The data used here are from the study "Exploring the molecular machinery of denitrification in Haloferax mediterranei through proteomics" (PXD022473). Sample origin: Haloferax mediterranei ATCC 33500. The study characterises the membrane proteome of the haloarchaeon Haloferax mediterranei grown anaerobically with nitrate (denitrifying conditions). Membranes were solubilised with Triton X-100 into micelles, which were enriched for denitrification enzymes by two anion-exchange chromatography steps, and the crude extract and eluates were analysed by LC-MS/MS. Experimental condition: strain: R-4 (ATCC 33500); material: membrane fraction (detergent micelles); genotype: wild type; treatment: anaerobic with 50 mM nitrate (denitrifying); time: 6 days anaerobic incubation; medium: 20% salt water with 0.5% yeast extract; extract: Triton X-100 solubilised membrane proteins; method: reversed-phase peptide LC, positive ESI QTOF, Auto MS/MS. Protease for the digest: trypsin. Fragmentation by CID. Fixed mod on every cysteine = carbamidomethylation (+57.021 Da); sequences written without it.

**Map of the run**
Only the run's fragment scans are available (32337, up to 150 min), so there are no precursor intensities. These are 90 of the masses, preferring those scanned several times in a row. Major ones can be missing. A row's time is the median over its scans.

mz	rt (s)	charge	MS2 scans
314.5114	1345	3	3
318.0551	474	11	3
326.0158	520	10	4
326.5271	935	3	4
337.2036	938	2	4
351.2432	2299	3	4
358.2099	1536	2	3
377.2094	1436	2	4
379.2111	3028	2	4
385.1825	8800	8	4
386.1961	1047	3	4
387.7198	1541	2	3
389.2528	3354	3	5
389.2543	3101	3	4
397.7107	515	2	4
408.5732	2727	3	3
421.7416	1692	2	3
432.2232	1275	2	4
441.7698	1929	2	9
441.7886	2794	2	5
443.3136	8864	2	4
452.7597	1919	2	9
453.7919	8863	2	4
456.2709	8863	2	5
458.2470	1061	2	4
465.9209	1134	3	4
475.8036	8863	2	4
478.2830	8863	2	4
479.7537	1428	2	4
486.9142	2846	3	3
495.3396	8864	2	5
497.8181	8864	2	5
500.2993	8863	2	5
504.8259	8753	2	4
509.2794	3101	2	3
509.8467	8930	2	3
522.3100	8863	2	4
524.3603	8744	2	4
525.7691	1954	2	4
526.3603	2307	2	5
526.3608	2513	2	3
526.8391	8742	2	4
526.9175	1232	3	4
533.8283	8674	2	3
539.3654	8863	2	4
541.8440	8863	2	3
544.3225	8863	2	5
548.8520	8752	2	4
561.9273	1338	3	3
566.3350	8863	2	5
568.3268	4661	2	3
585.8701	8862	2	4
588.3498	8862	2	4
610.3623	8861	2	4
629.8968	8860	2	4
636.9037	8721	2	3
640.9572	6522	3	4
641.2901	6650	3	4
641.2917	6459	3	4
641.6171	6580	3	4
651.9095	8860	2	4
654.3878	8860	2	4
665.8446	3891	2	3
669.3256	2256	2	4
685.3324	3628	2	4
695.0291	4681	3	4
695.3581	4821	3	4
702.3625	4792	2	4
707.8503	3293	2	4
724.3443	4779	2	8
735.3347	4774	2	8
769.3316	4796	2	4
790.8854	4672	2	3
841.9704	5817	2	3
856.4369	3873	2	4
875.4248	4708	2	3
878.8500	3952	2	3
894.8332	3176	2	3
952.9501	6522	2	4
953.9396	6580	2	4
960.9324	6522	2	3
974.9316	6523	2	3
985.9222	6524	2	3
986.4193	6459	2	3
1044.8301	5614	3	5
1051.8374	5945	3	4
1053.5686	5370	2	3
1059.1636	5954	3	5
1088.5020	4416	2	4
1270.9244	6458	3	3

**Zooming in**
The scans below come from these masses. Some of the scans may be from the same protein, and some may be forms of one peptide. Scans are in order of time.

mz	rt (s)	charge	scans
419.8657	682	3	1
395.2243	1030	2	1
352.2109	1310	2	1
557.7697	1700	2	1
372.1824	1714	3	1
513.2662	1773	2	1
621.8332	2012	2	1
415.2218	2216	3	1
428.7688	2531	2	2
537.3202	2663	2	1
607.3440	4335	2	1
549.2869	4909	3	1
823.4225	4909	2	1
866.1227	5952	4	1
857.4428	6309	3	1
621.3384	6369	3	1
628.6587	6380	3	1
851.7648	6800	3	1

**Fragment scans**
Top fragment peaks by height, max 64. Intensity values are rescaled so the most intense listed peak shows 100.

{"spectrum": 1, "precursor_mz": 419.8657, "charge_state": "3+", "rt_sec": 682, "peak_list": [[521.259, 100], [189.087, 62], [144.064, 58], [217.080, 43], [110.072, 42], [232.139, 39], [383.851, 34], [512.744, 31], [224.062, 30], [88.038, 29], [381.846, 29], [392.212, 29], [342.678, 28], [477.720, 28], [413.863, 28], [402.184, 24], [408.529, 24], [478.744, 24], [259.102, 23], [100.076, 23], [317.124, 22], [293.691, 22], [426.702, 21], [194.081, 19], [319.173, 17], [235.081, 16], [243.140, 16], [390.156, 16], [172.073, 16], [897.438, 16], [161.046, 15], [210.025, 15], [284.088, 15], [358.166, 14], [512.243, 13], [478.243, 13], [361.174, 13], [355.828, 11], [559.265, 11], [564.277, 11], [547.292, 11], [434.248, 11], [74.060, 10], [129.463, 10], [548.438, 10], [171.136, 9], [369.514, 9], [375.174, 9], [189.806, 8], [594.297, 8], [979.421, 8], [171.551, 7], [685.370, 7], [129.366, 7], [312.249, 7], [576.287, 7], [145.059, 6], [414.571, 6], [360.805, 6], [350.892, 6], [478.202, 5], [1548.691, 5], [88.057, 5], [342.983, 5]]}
Best candidate: DTSGNVHVESGR, 99%
From: Right-handed parallel beta-helix repeat-containing protein (HFX_6067, I3RAD4)
What each peak is:
- y2, 232.139
- y3, 319.173
- y5, 547.292
- y6^2, 342.678
- y7^2, 392.212
- y8, 897.438
- y10^2, 521.259
- b2, 217.080
- y10-H2O^2, 512.243
- y10-NH3^2, 512.744
- a1, 88.038
- a2, 189.087
- precursor-H2O^3, 413.863
- int. SGN, 259.102
- Imm-T, 74.060
- Imm-H, 110.072

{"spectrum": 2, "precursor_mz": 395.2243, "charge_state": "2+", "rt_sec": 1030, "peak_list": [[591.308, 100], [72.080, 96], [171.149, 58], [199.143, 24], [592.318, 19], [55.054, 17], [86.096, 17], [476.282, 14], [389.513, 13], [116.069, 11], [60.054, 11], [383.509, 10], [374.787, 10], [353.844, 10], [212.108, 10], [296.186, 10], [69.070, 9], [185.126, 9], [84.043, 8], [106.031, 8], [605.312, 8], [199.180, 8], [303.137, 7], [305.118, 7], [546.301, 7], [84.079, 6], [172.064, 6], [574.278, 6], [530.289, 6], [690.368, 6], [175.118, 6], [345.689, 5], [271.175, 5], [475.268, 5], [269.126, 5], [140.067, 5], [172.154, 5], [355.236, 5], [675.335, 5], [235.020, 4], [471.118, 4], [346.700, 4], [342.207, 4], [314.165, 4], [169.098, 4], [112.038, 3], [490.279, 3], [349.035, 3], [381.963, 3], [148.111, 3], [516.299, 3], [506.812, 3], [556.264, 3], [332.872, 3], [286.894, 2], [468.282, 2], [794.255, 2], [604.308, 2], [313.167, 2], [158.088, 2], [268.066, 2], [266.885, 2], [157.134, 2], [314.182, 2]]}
Best candidate: VVDSTLR, 90%
From: Right-handed parallel beta-helix repeat-containing protein (HFX_6067, I3RAD4)
What each peak is:
- y1, 175.118
- y4, 476.282
- y5, 591.308
- y6, 690.368
- y6^2, 345.689
- b2, 199.143
- b3, 314.165
- y1-NH3, 158.088
- y2-NH3, 271.175
- y5-NH3, 574.278
- a2, 171.149
- Imm-V, 72.080
- Imm-L/I, 86.096
- a2+i, 172.154

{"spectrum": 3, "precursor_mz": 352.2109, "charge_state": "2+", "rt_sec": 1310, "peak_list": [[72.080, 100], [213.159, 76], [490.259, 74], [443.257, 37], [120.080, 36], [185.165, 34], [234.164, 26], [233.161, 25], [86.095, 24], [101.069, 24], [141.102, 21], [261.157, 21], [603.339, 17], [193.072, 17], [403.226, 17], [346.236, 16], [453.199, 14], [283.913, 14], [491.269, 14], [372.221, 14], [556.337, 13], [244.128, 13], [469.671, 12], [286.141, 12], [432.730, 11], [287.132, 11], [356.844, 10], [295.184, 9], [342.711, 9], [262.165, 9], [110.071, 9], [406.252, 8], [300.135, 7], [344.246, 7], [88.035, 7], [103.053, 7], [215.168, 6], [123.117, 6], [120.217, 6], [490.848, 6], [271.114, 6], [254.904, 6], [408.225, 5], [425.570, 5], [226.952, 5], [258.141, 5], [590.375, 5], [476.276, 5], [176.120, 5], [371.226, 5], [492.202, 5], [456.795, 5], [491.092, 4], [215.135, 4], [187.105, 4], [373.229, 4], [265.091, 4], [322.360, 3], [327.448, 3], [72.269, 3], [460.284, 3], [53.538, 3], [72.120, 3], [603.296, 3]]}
Best candidate: unknown

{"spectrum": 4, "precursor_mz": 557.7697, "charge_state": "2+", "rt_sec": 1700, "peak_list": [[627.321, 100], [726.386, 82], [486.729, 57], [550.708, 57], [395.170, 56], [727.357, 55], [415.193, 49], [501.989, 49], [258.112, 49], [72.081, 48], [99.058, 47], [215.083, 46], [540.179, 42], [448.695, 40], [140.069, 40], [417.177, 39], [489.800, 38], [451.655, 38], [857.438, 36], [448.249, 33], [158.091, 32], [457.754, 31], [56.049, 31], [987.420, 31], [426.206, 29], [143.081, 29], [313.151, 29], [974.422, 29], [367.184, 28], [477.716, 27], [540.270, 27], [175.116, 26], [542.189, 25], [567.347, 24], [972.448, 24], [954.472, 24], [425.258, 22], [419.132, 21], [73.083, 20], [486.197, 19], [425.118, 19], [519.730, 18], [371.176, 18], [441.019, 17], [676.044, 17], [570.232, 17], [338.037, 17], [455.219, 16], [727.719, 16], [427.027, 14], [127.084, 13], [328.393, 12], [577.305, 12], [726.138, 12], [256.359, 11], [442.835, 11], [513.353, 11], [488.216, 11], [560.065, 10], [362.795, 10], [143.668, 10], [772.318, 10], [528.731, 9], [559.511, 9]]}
Best candidate: AADMVSDHIR, 99%
From: DNA polymerase sliding clamp (dnaN, I3R107)
What each peak is:
- y1, 175.116
- y3, 425.258
- y5, 627.321
- y6, 726.386
- y7, 857.438
- y8, 972.448
- y8^2, 486.729
- b2, 143.081
- b3, 258.112
- b5, 488.216
- y1-NH3, 158.091
- int. ADMV, 417.177
- Imm-V, 72.081

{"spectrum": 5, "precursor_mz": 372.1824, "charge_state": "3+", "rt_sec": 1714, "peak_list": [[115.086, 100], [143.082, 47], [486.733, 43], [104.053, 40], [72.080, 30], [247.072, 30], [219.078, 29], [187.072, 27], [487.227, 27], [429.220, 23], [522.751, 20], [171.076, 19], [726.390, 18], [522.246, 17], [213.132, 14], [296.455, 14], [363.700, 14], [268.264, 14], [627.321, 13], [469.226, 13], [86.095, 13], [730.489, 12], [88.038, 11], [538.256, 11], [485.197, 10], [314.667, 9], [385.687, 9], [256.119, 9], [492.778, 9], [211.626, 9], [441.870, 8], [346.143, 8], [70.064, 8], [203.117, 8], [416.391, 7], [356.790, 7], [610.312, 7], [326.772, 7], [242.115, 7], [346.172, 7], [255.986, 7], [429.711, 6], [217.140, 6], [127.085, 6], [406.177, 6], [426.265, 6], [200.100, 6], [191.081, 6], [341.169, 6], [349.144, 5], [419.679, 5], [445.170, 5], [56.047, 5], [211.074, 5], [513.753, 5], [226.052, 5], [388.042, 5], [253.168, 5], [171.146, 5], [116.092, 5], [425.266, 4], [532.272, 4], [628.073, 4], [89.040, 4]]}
Same neutral mass as scan 4, at another charge and at about the same time. Recurring here: scan 4's b2, y3, y5, y6 and y8^2.
Best candidate: AADMVSDHIR, 99%
From: DNA polymerase sliding clamp (dnaN, I3R107)
What each peak is:
- y3, 425.266
- y3^2, 213.132
- y5, 627.321
- y6, 726.390
- y6^2, 363.700
- y7^2, 429.220
- y8^2, 486.733
- y9^2, 522.246
- b2, 143.082
- a2, 115.086
- int. AD, 187.072
- int. DMV, 346.143
- Imm-V, 72.080
- Imm-L/I, 86.095
- Imm-D, 88.038
- Imm-M, 104.053
- y9^2+i, 522.751

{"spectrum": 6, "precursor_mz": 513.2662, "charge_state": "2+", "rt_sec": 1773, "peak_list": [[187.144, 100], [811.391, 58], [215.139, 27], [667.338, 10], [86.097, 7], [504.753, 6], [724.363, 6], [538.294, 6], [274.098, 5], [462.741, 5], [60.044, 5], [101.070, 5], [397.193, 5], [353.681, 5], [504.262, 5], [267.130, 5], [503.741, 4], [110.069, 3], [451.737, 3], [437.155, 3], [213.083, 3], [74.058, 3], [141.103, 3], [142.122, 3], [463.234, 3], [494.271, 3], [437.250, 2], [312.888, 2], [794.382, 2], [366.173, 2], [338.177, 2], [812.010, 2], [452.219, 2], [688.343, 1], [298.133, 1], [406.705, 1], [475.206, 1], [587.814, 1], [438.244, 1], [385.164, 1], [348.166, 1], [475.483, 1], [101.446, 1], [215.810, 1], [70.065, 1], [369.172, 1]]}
Best candidate: TLSGETVYR, 99%
From: Right-handed parallel beta-helix repeat-containing protein (HFX_6067, I3RAD4)
What each peak is:
- y2, 338.177
- y3, 437.250
- y4, 538.294
- y5, 667.338
- y6, 724.363
- y7, 811.391
- y8^2, 462.741
- b2, 215.139
- b7, 688.343
- y6-H2O^2, 353.681
- y7-H2O^2, 397.193
- a2, 187.144
- precursor-H2O^2, 504.262
- precursor-NH3^2, 504.753
- Imm-S, 60.044
- Imm-L/I, 86.097

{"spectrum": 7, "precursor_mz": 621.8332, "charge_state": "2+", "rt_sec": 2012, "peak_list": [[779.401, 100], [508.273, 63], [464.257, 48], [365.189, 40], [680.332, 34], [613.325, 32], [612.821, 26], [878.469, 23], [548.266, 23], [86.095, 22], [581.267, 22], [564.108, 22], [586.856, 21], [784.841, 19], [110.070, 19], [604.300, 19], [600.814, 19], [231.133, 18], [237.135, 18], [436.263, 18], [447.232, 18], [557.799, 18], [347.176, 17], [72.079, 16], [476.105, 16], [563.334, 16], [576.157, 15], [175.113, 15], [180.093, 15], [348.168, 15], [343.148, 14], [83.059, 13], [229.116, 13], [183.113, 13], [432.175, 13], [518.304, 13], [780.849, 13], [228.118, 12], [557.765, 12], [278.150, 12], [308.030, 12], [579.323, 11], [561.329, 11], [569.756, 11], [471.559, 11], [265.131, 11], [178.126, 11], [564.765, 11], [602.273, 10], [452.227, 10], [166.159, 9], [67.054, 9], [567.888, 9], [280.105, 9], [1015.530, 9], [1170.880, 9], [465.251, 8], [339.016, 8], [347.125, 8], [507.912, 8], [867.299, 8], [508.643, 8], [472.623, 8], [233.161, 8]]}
Best candidate: LNHVVVEYGGR, 99%
From: Right-handed parallel beta-helix repeat-containing protein (HFX_6067, I3RAD4)
What each peak is:
- y4, 452.227
- y5, 581.267
- y6, 680.332
- y7, 779.401
- y8, 878.469
- y9, 1015.530
- y9^2, 508.273
- b3, 365.189
- b4, 464.257
- b5, 563.334
- b3-H2O, 347.176
- b3-NH3, 348.168
- b4-NH3, 447.232
- a4, 436.263
- precursor-H2O^2, 612.821
- precursor-NH3^2, 613.325
- int. VE, 229.116
- int. HV, 237.135
- Imm-V, 72.079
- Imm-L/I, 86.095
- Imm-H, 110.070

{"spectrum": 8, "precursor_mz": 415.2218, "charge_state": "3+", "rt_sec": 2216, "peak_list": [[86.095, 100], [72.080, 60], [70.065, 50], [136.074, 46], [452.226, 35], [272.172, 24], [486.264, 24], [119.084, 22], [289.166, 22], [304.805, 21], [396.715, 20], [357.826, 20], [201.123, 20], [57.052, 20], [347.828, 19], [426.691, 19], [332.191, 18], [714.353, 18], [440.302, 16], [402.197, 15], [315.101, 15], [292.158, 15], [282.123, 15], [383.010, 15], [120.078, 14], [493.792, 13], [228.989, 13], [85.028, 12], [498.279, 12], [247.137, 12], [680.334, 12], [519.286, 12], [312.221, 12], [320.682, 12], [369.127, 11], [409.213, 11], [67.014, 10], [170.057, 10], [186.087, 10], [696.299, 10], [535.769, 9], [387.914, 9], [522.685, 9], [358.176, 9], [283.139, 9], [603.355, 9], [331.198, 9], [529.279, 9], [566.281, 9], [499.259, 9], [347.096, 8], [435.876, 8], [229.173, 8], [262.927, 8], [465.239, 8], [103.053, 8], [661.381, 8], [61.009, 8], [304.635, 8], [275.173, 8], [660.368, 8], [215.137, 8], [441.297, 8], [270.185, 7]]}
Best candidate: unknown

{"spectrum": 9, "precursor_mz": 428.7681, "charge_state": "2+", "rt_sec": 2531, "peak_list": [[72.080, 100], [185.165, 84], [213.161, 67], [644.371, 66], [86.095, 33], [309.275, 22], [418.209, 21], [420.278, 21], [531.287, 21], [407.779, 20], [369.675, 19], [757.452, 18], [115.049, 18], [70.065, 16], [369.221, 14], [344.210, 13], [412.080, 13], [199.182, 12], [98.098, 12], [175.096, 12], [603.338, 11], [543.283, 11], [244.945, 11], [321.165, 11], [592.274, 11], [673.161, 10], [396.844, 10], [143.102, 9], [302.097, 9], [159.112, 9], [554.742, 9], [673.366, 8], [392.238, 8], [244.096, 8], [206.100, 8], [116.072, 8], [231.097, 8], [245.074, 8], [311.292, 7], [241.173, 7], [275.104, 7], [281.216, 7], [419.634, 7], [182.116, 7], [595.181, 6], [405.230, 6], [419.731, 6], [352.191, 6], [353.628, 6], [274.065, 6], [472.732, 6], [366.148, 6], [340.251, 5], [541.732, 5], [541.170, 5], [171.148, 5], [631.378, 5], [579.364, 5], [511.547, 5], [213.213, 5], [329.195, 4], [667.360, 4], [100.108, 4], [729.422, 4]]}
Best candidate: VIILNER, 60%
From: Branched-chain amino acid ABC transporter permease (livM-5, I3R3V7), if the peptide is right
What each peak is:
- y3, 418.209
- y4, 531.287
- y5, 644.371
- y6, 757.452
- b2, 213.161
- a2, 185.165
- Imm-V, 72.080
- Imm-L/I, 86.095

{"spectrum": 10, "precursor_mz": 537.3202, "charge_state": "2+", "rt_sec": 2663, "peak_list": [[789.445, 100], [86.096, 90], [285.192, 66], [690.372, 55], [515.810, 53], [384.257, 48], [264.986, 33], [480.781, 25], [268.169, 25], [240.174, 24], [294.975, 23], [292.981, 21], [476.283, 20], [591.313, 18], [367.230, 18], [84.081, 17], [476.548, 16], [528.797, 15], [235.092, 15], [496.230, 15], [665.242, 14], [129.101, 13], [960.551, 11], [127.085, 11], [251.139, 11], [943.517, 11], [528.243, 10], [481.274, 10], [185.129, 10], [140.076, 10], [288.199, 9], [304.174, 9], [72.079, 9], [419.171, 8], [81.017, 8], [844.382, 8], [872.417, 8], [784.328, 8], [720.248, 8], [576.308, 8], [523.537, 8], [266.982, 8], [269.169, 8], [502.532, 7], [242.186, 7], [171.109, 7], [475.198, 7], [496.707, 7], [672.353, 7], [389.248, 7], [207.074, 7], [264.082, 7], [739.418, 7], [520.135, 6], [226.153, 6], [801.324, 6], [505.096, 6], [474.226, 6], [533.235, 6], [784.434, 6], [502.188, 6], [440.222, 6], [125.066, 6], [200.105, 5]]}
Relative to scan 2, this peptide measures about 284.19 Da heavier. Recurring here: that scan's y4, y5 and y6.
Best candidate: IK[Carbamyl]VVDSTLR, 90%
From: Right-handed parallel beta-helix repeat-containing protein (HFX_6067, I3RAD4)
What each peak is:
- y2, 288.199
- y3, 389.248
- y4, 476.283
- y5, 591.313
- y6, 690.372
- y7, 789.445
- y8, 960.551
- y8^2, 480.781
- b2, 285.192
- b3, 384.257
- y8-NH3, 943.517
- b2-NH3, 268.169
- b3-NH3, 367.230
- precursor-NH3^2, 528.797
- Imm-V, 72.079
- Imm-L/I, 86.096

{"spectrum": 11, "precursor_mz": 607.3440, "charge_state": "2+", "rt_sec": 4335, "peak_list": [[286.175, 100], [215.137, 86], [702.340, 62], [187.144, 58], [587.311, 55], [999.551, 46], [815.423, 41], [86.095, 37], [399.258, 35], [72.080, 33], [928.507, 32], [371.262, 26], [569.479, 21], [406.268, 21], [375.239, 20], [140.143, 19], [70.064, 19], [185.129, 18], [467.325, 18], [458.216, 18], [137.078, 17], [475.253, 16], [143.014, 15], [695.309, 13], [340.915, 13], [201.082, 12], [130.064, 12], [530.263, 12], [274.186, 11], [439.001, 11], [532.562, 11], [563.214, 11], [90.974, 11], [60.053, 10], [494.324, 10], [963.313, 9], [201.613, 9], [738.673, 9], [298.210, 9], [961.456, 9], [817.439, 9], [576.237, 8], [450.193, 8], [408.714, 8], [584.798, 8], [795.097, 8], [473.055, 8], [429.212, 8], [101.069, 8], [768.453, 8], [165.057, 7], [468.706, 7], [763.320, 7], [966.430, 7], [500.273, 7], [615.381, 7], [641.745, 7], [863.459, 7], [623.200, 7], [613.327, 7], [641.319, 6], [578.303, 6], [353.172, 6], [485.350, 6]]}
Best candidate: TLALIDPDSIR, 99%
From: DNA polymerase sliding clamp (dnaN, I3R107)
What each peak is:
- y5, 587.311
- y6, 702.340
- y7, 815.423
- y8, 928.507
- y9, 999.551
- y9^2, 500.273
- b2, 215.137
- b3, 286.175
- b4, 399.258
- a2, 187.144
- a4, 371.262
- int. LA, 185.129
- int. LAL, 298.210
- Imm-P, 70.064
- Imm-L/I, 86.095

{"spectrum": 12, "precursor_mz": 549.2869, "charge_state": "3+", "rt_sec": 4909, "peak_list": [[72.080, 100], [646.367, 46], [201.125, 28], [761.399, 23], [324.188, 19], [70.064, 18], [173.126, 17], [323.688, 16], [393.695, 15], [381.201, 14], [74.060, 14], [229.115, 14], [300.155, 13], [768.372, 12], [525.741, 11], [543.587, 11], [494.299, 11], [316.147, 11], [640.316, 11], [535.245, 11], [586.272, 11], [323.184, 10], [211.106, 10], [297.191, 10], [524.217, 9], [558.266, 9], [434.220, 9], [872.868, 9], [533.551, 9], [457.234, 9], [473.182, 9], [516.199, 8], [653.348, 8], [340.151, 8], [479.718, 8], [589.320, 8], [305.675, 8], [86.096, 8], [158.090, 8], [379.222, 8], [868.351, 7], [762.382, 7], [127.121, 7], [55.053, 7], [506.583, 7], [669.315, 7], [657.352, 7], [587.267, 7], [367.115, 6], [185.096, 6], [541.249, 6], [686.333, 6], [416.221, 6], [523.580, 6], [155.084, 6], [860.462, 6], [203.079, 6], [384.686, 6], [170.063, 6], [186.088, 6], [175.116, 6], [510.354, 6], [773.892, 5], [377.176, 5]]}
Best candidate: VEDIEVTVDPGAVFR, 99%
From: Right-handed parallel beta-helix repeat-containing protein (HFX_6067, I3RAD4)
What each peak is:
- y1, 175.116
- y6, 646.367
- y6^2, 323.688
- y7, 761.399
- y7^2, 381.201
- y8, 860.462
- y14^2, 773.892
- b4, 457.234
- b5, 586.272
- y1-NH3, 158.090
- b2-H2O, 211.106
- b7-H2O, 768.372
- a2, 201.125
- a3, 316.147
- Imm-P, 70.064
- Imm-V, 72.080
- Imm-T, 74.060
- Imm-L/I, 86.096

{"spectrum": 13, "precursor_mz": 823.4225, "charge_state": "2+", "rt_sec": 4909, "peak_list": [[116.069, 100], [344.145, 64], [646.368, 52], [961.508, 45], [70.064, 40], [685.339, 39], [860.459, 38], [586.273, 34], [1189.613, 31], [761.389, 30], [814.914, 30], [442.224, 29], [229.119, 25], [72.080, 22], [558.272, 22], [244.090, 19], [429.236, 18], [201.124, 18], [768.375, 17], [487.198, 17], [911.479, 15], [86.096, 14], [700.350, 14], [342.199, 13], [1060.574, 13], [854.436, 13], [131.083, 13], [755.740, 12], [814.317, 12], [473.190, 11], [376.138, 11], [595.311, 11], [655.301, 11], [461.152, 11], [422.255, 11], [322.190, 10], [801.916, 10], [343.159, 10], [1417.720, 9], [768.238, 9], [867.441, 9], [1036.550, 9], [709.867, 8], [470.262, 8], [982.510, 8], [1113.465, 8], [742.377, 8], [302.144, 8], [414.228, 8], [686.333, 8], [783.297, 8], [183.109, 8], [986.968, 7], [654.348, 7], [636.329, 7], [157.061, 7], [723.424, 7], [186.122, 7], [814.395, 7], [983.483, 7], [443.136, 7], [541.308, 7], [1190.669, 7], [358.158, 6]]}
The same neutral mass as scan 12, in a different charge state and at about the same time. Recurring here: that scan's b5, y6, y7 and y8.
Best candidate: VEDIEVTVDPGAVFR, 99%
From: Right-handed parallel beta-helix repeat-containing protein (HFX_6067, I3RAD4)
What each peak is:
- y2, 322.190
- y6, 646.368
- y7, 761.389
- y8, 860.459
- y9, 961.508
- y10, 1060.574
- y11, 1189.613
- y11^2, 595.311
- y13, 1417.720
- b2, 229.119
- b3, 344.145
- b5, 586.273
- b6, 685.339
- b7-H2O, 768.375
- b8-H2O, 867.441
- a2, 201.124
- a5, 558.272
- precursor-NH3^2, 814.914
- int. IEV, 342.199
- int. EDI, 358.158
- int. EVTV, 429.236
- Imm-P, 70.064
- Imm-V, 72.080
- Imm-L/I, 86.096

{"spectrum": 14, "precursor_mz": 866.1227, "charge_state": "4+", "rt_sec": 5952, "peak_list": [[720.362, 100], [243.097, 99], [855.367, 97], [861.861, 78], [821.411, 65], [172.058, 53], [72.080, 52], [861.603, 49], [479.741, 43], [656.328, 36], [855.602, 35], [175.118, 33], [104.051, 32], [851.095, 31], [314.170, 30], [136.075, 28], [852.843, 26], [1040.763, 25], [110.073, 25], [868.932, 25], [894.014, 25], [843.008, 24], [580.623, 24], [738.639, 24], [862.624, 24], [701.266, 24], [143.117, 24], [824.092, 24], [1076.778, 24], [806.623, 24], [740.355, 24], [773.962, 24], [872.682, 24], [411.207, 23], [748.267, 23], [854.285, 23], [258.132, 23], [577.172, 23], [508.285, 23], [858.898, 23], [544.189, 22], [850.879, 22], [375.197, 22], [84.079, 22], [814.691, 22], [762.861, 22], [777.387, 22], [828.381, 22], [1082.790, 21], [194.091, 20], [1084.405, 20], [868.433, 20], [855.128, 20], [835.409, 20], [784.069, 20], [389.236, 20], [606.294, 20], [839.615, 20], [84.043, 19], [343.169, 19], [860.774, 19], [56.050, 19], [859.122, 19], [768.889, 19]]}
Best candidate: unassigned

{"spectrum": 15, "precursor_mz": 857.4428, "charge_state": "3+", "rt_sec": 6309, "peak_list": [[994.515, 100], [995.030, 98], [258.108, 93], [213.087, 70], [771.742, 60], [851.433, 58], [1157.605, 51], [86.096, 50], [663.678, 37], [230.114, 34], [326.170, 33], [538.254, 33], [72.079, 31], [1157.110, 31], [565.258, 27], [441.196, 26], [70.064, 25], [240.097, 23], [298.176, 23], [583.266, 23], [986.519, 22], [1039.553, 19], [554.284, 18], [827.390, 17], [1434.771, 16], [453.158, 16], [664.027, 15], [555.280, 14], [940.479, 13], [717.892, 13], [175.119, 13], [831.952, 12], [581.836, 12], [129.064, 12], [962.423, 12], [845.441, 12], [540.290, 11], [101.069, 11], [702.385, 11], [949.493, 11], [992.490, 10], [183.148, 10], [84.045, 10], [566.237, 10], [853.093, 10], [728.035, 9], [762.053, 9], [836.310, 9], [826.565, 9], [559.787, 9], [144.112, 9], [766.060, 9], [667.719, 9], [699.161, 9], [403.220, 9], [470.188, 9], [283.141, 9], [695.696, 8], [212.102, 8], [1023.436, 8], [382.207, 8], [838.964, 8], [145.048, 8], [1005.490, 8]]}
Best candidate: QEPDIPDLDLPANIVLEGTHLDR, 90%
From: DNA polymerase sliding clamp (dnaN, I3R107)
What each peak is:
- y1, 175.119
- y4, 540.290
- y7, 827.390
- y8, 940.479
- y9, 1039.553
- y13, 1434.771
- y13^2, 717.892
- y15^2, 831.952
- y18^2, 994.515
- y21^2, 1157.110
- y21^3, 771.742
- b2, 258.108
- b4, 470.188
- b5, 583.266
- b2-H2O, 240.097
- b4-NH3, 453.158
- b5-H2O, 565.258
- b5-NH3, 566.237
- a1, 101.069
- a2, 230.114
- a5, 555.280
- precursor-H2O^3, 851.433
- int. PD, 213.087
- int. PAN, 283.141
- int. PDI, 326.170
- int. DIPD, 441.196
- int. PDIPD, 538.254
- int. PDLDL, 554.284
- Imm-P, 70.064
- Imm-V, 72.079
- Imm-E-H2O, 84.045
- Imm-L/I, 86.096
- y21^2+i, 1157.605

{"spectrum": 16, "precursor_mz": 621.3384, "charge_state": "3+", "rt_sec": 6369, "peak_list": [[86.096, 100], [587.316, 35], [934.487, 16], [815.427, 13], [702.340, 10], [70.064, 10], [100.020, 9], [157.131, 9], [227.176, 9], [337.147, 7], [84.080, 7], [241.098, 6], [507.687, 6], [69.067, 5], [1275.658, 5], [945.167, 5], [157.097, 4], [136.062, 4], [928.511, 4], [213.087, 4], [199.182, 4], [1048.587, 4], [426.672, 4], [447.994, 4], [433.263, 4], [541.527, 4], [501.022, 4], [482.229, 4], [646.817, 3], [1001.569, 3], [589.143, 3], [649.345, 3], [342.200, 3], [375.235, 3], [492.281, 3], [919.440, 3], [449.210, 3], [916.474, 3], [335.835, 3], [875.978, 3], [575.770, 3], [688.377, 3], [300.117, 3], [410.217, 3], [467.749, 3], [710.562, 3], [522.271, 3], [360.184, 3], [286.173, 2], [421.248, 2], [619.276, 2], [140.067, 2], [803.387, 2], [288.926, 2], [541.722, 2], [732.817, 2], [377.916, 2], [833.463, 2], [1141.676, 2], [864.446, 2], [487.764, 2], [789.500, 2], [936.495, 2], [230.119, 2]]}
Compared with scan 11, this peptide measures about 648.32 Da heavier. The peaks in common include that scan's y5, y6, y7 and y8. Moved by the same mass: scan 11's b3 to 934.487 (b9 here).
Best candidate: IDGLSYTLALIDPDSIR, 90%
From: DNA polymerase sliding clamp (dnaN, I3R107)
What each peak is:
- y3, 375.235
- y5, 587.316
- y6, 702.340
- y7, 815.427
- y8, 928.511
- b9, 934.487
- b9-H2O, 916.474
- int. LI-CO, 199.182
- int. DP, 213.087
- int. LI, 227.176
- int. PDS, 300.117
- int. LID, 342.200
- Imm-P, 70.064
- Imm-L/I, 86.096

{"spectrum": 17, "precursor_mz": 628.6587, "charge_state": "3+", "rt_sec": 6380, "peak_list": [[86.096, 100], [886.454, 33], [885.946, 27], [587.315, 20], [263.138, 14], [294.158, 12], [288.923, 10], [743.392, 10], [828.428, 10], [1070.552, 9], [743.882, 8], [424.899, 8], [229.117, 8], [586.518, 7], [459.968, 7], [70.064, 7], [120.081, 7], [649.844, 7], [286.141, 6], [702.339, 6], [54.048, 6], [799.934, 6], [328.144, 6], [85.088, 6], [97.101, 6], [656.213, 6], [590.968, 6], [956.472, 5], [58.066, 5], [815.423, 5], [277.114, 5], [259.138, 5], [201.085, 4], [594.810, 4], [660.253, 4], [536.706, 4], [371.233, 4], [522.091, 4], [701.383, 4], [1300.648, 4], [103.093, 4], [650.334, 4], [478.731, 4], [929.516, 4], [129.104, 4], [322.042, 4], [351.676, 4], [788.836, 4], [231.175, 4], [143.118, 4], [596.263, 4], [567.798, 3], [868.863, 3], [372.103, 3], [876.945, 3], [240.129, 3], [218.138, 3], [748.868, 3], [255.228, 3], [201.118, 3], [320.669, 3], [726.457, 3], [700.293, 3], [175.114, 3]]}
Best candidate: unassigned

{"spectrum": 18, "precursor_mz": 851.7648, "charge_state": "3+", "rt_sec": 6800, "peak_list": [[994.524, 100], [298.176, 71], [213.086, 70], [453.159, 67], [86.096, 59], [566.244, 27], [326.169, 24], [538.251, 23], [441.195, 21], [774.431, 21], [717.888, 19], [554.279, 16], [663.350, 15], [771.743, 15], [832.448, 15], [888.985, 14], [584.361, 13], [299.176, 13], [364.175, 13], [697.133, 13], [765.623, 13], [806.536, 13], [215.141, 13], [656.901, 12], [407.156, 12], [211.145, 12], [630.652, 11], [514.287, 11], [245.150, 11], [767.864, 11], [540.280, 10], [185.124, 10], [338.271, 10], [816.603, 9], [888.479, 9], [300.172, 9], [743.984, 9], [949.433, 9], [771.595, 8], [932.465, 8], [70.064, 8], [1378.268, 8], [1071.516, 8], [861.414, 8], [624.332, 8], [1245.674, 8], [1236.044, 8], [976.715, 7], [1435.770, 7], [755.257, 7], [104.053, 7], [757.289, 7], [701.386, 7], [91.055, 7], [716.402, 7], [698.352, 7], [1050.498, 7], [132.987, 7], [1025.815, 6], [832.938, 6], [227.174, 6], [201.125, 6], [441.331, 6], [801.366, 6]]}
Compared with scan 15, the neutral mass is about 17.03 Da lighter. Recurring here: scan 15's y4, y13^2, y18^2 and y21^3. Moved by the same mass: that scan's b4 to 453.159, b5 to 566.244.
Best candidate: [Gln->pyro-Glu]-QEPDIPDLDLPANIVLEGTHLDR, 90%
From: DNA polymerase sliding clamp (dnaN, I3R107)
What each peak is:
- y4, 540.280
- y6, 698.352
- y13^2, 717.888
- y14^2, 774.431
- y16^2, 888.479
- y18^2, 994.524
- y21^3, 771.743
- b4, 453.159
- b5, 566.244
- a2, 213.086
- a5, 538.251
- int. PDI, 326.169
- int. DIPD, 441.195
- int. PDLDL, 554.279
- Imm-P, 70.064
- Imm-L/I, 86.096
- y16^2+i, 888.985

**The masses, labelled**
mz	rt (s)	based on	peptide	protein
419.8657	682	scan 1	DTSGNVHVESGR	Right-handed parallel beta-helix repeat-containing protein (I3RAD4)
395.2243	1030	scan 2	VVDSTLR	Right-handed parallel beta-helix repeat-containing protein (I3RAD4)
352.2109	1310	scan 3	unassigned	-
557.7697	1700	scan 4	AADMVSDHIR	dnaN
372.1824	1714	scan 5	AADMVSDHIR	dnaN
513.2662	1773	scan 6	TLSGETVYR	Right-handed parallel beta-helix repeat-containing protein (I3RAD4)
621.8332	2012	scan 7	LNHVVVEYGGR	Right-handed parallel beta-helix repeat-containing protein (I3RAD4)
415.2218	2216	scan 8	unassigned	-
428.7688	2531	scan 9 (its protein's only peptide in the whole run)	VIILNER (uncertain)	livM-5, if the peptide is right (rests on one peptide)
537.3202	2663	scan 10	IK[Carbamyl]VVDSTLR	Right-handed parallel beta-helix repeat-containing protein (I3RAD4)
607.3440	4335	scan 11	TLALIDPDSIR	dnaN
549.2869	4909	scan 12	VEDIEVTVDPGAVFR	Right-handed parallel beta-helix repeat-containing protein (I3RAD4)
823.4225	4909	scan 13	VEDIEVTVDPGAVFR	Right-handed parallel beta-helix repeat-containing protein (I3RAD4)
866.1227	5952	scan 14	unassigned	-
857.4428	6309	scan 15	QEPDIPDLDLPANIVLEGTHLDR	dnaN
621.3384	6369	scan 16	IDGLSYTLALIDPDSIR	dnaN
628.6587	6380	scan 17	unassigned	-
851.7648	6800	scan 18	[Gln->pyro-Glu]-QEPDIPDLDLPANIVLEGTHLDR	dnaN

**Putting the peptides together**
- Scans 1, 2, 6, 7, 10, 12 and 13: 6 peptides of Right-handed parallel beta-helix repeat-containing protein (HFX_6067, I3RAD4). These scans cover residues 76-84, 157-167, 280-294 and 357-377 of its 414 residues.
- Scans 4, 5, 11, 15, 16 and 18: 4 peptides of DNA polymerase sliding clamp (dnaN, I3R107). These scans cover residues 101-140 and 144-153 of its 247 residues.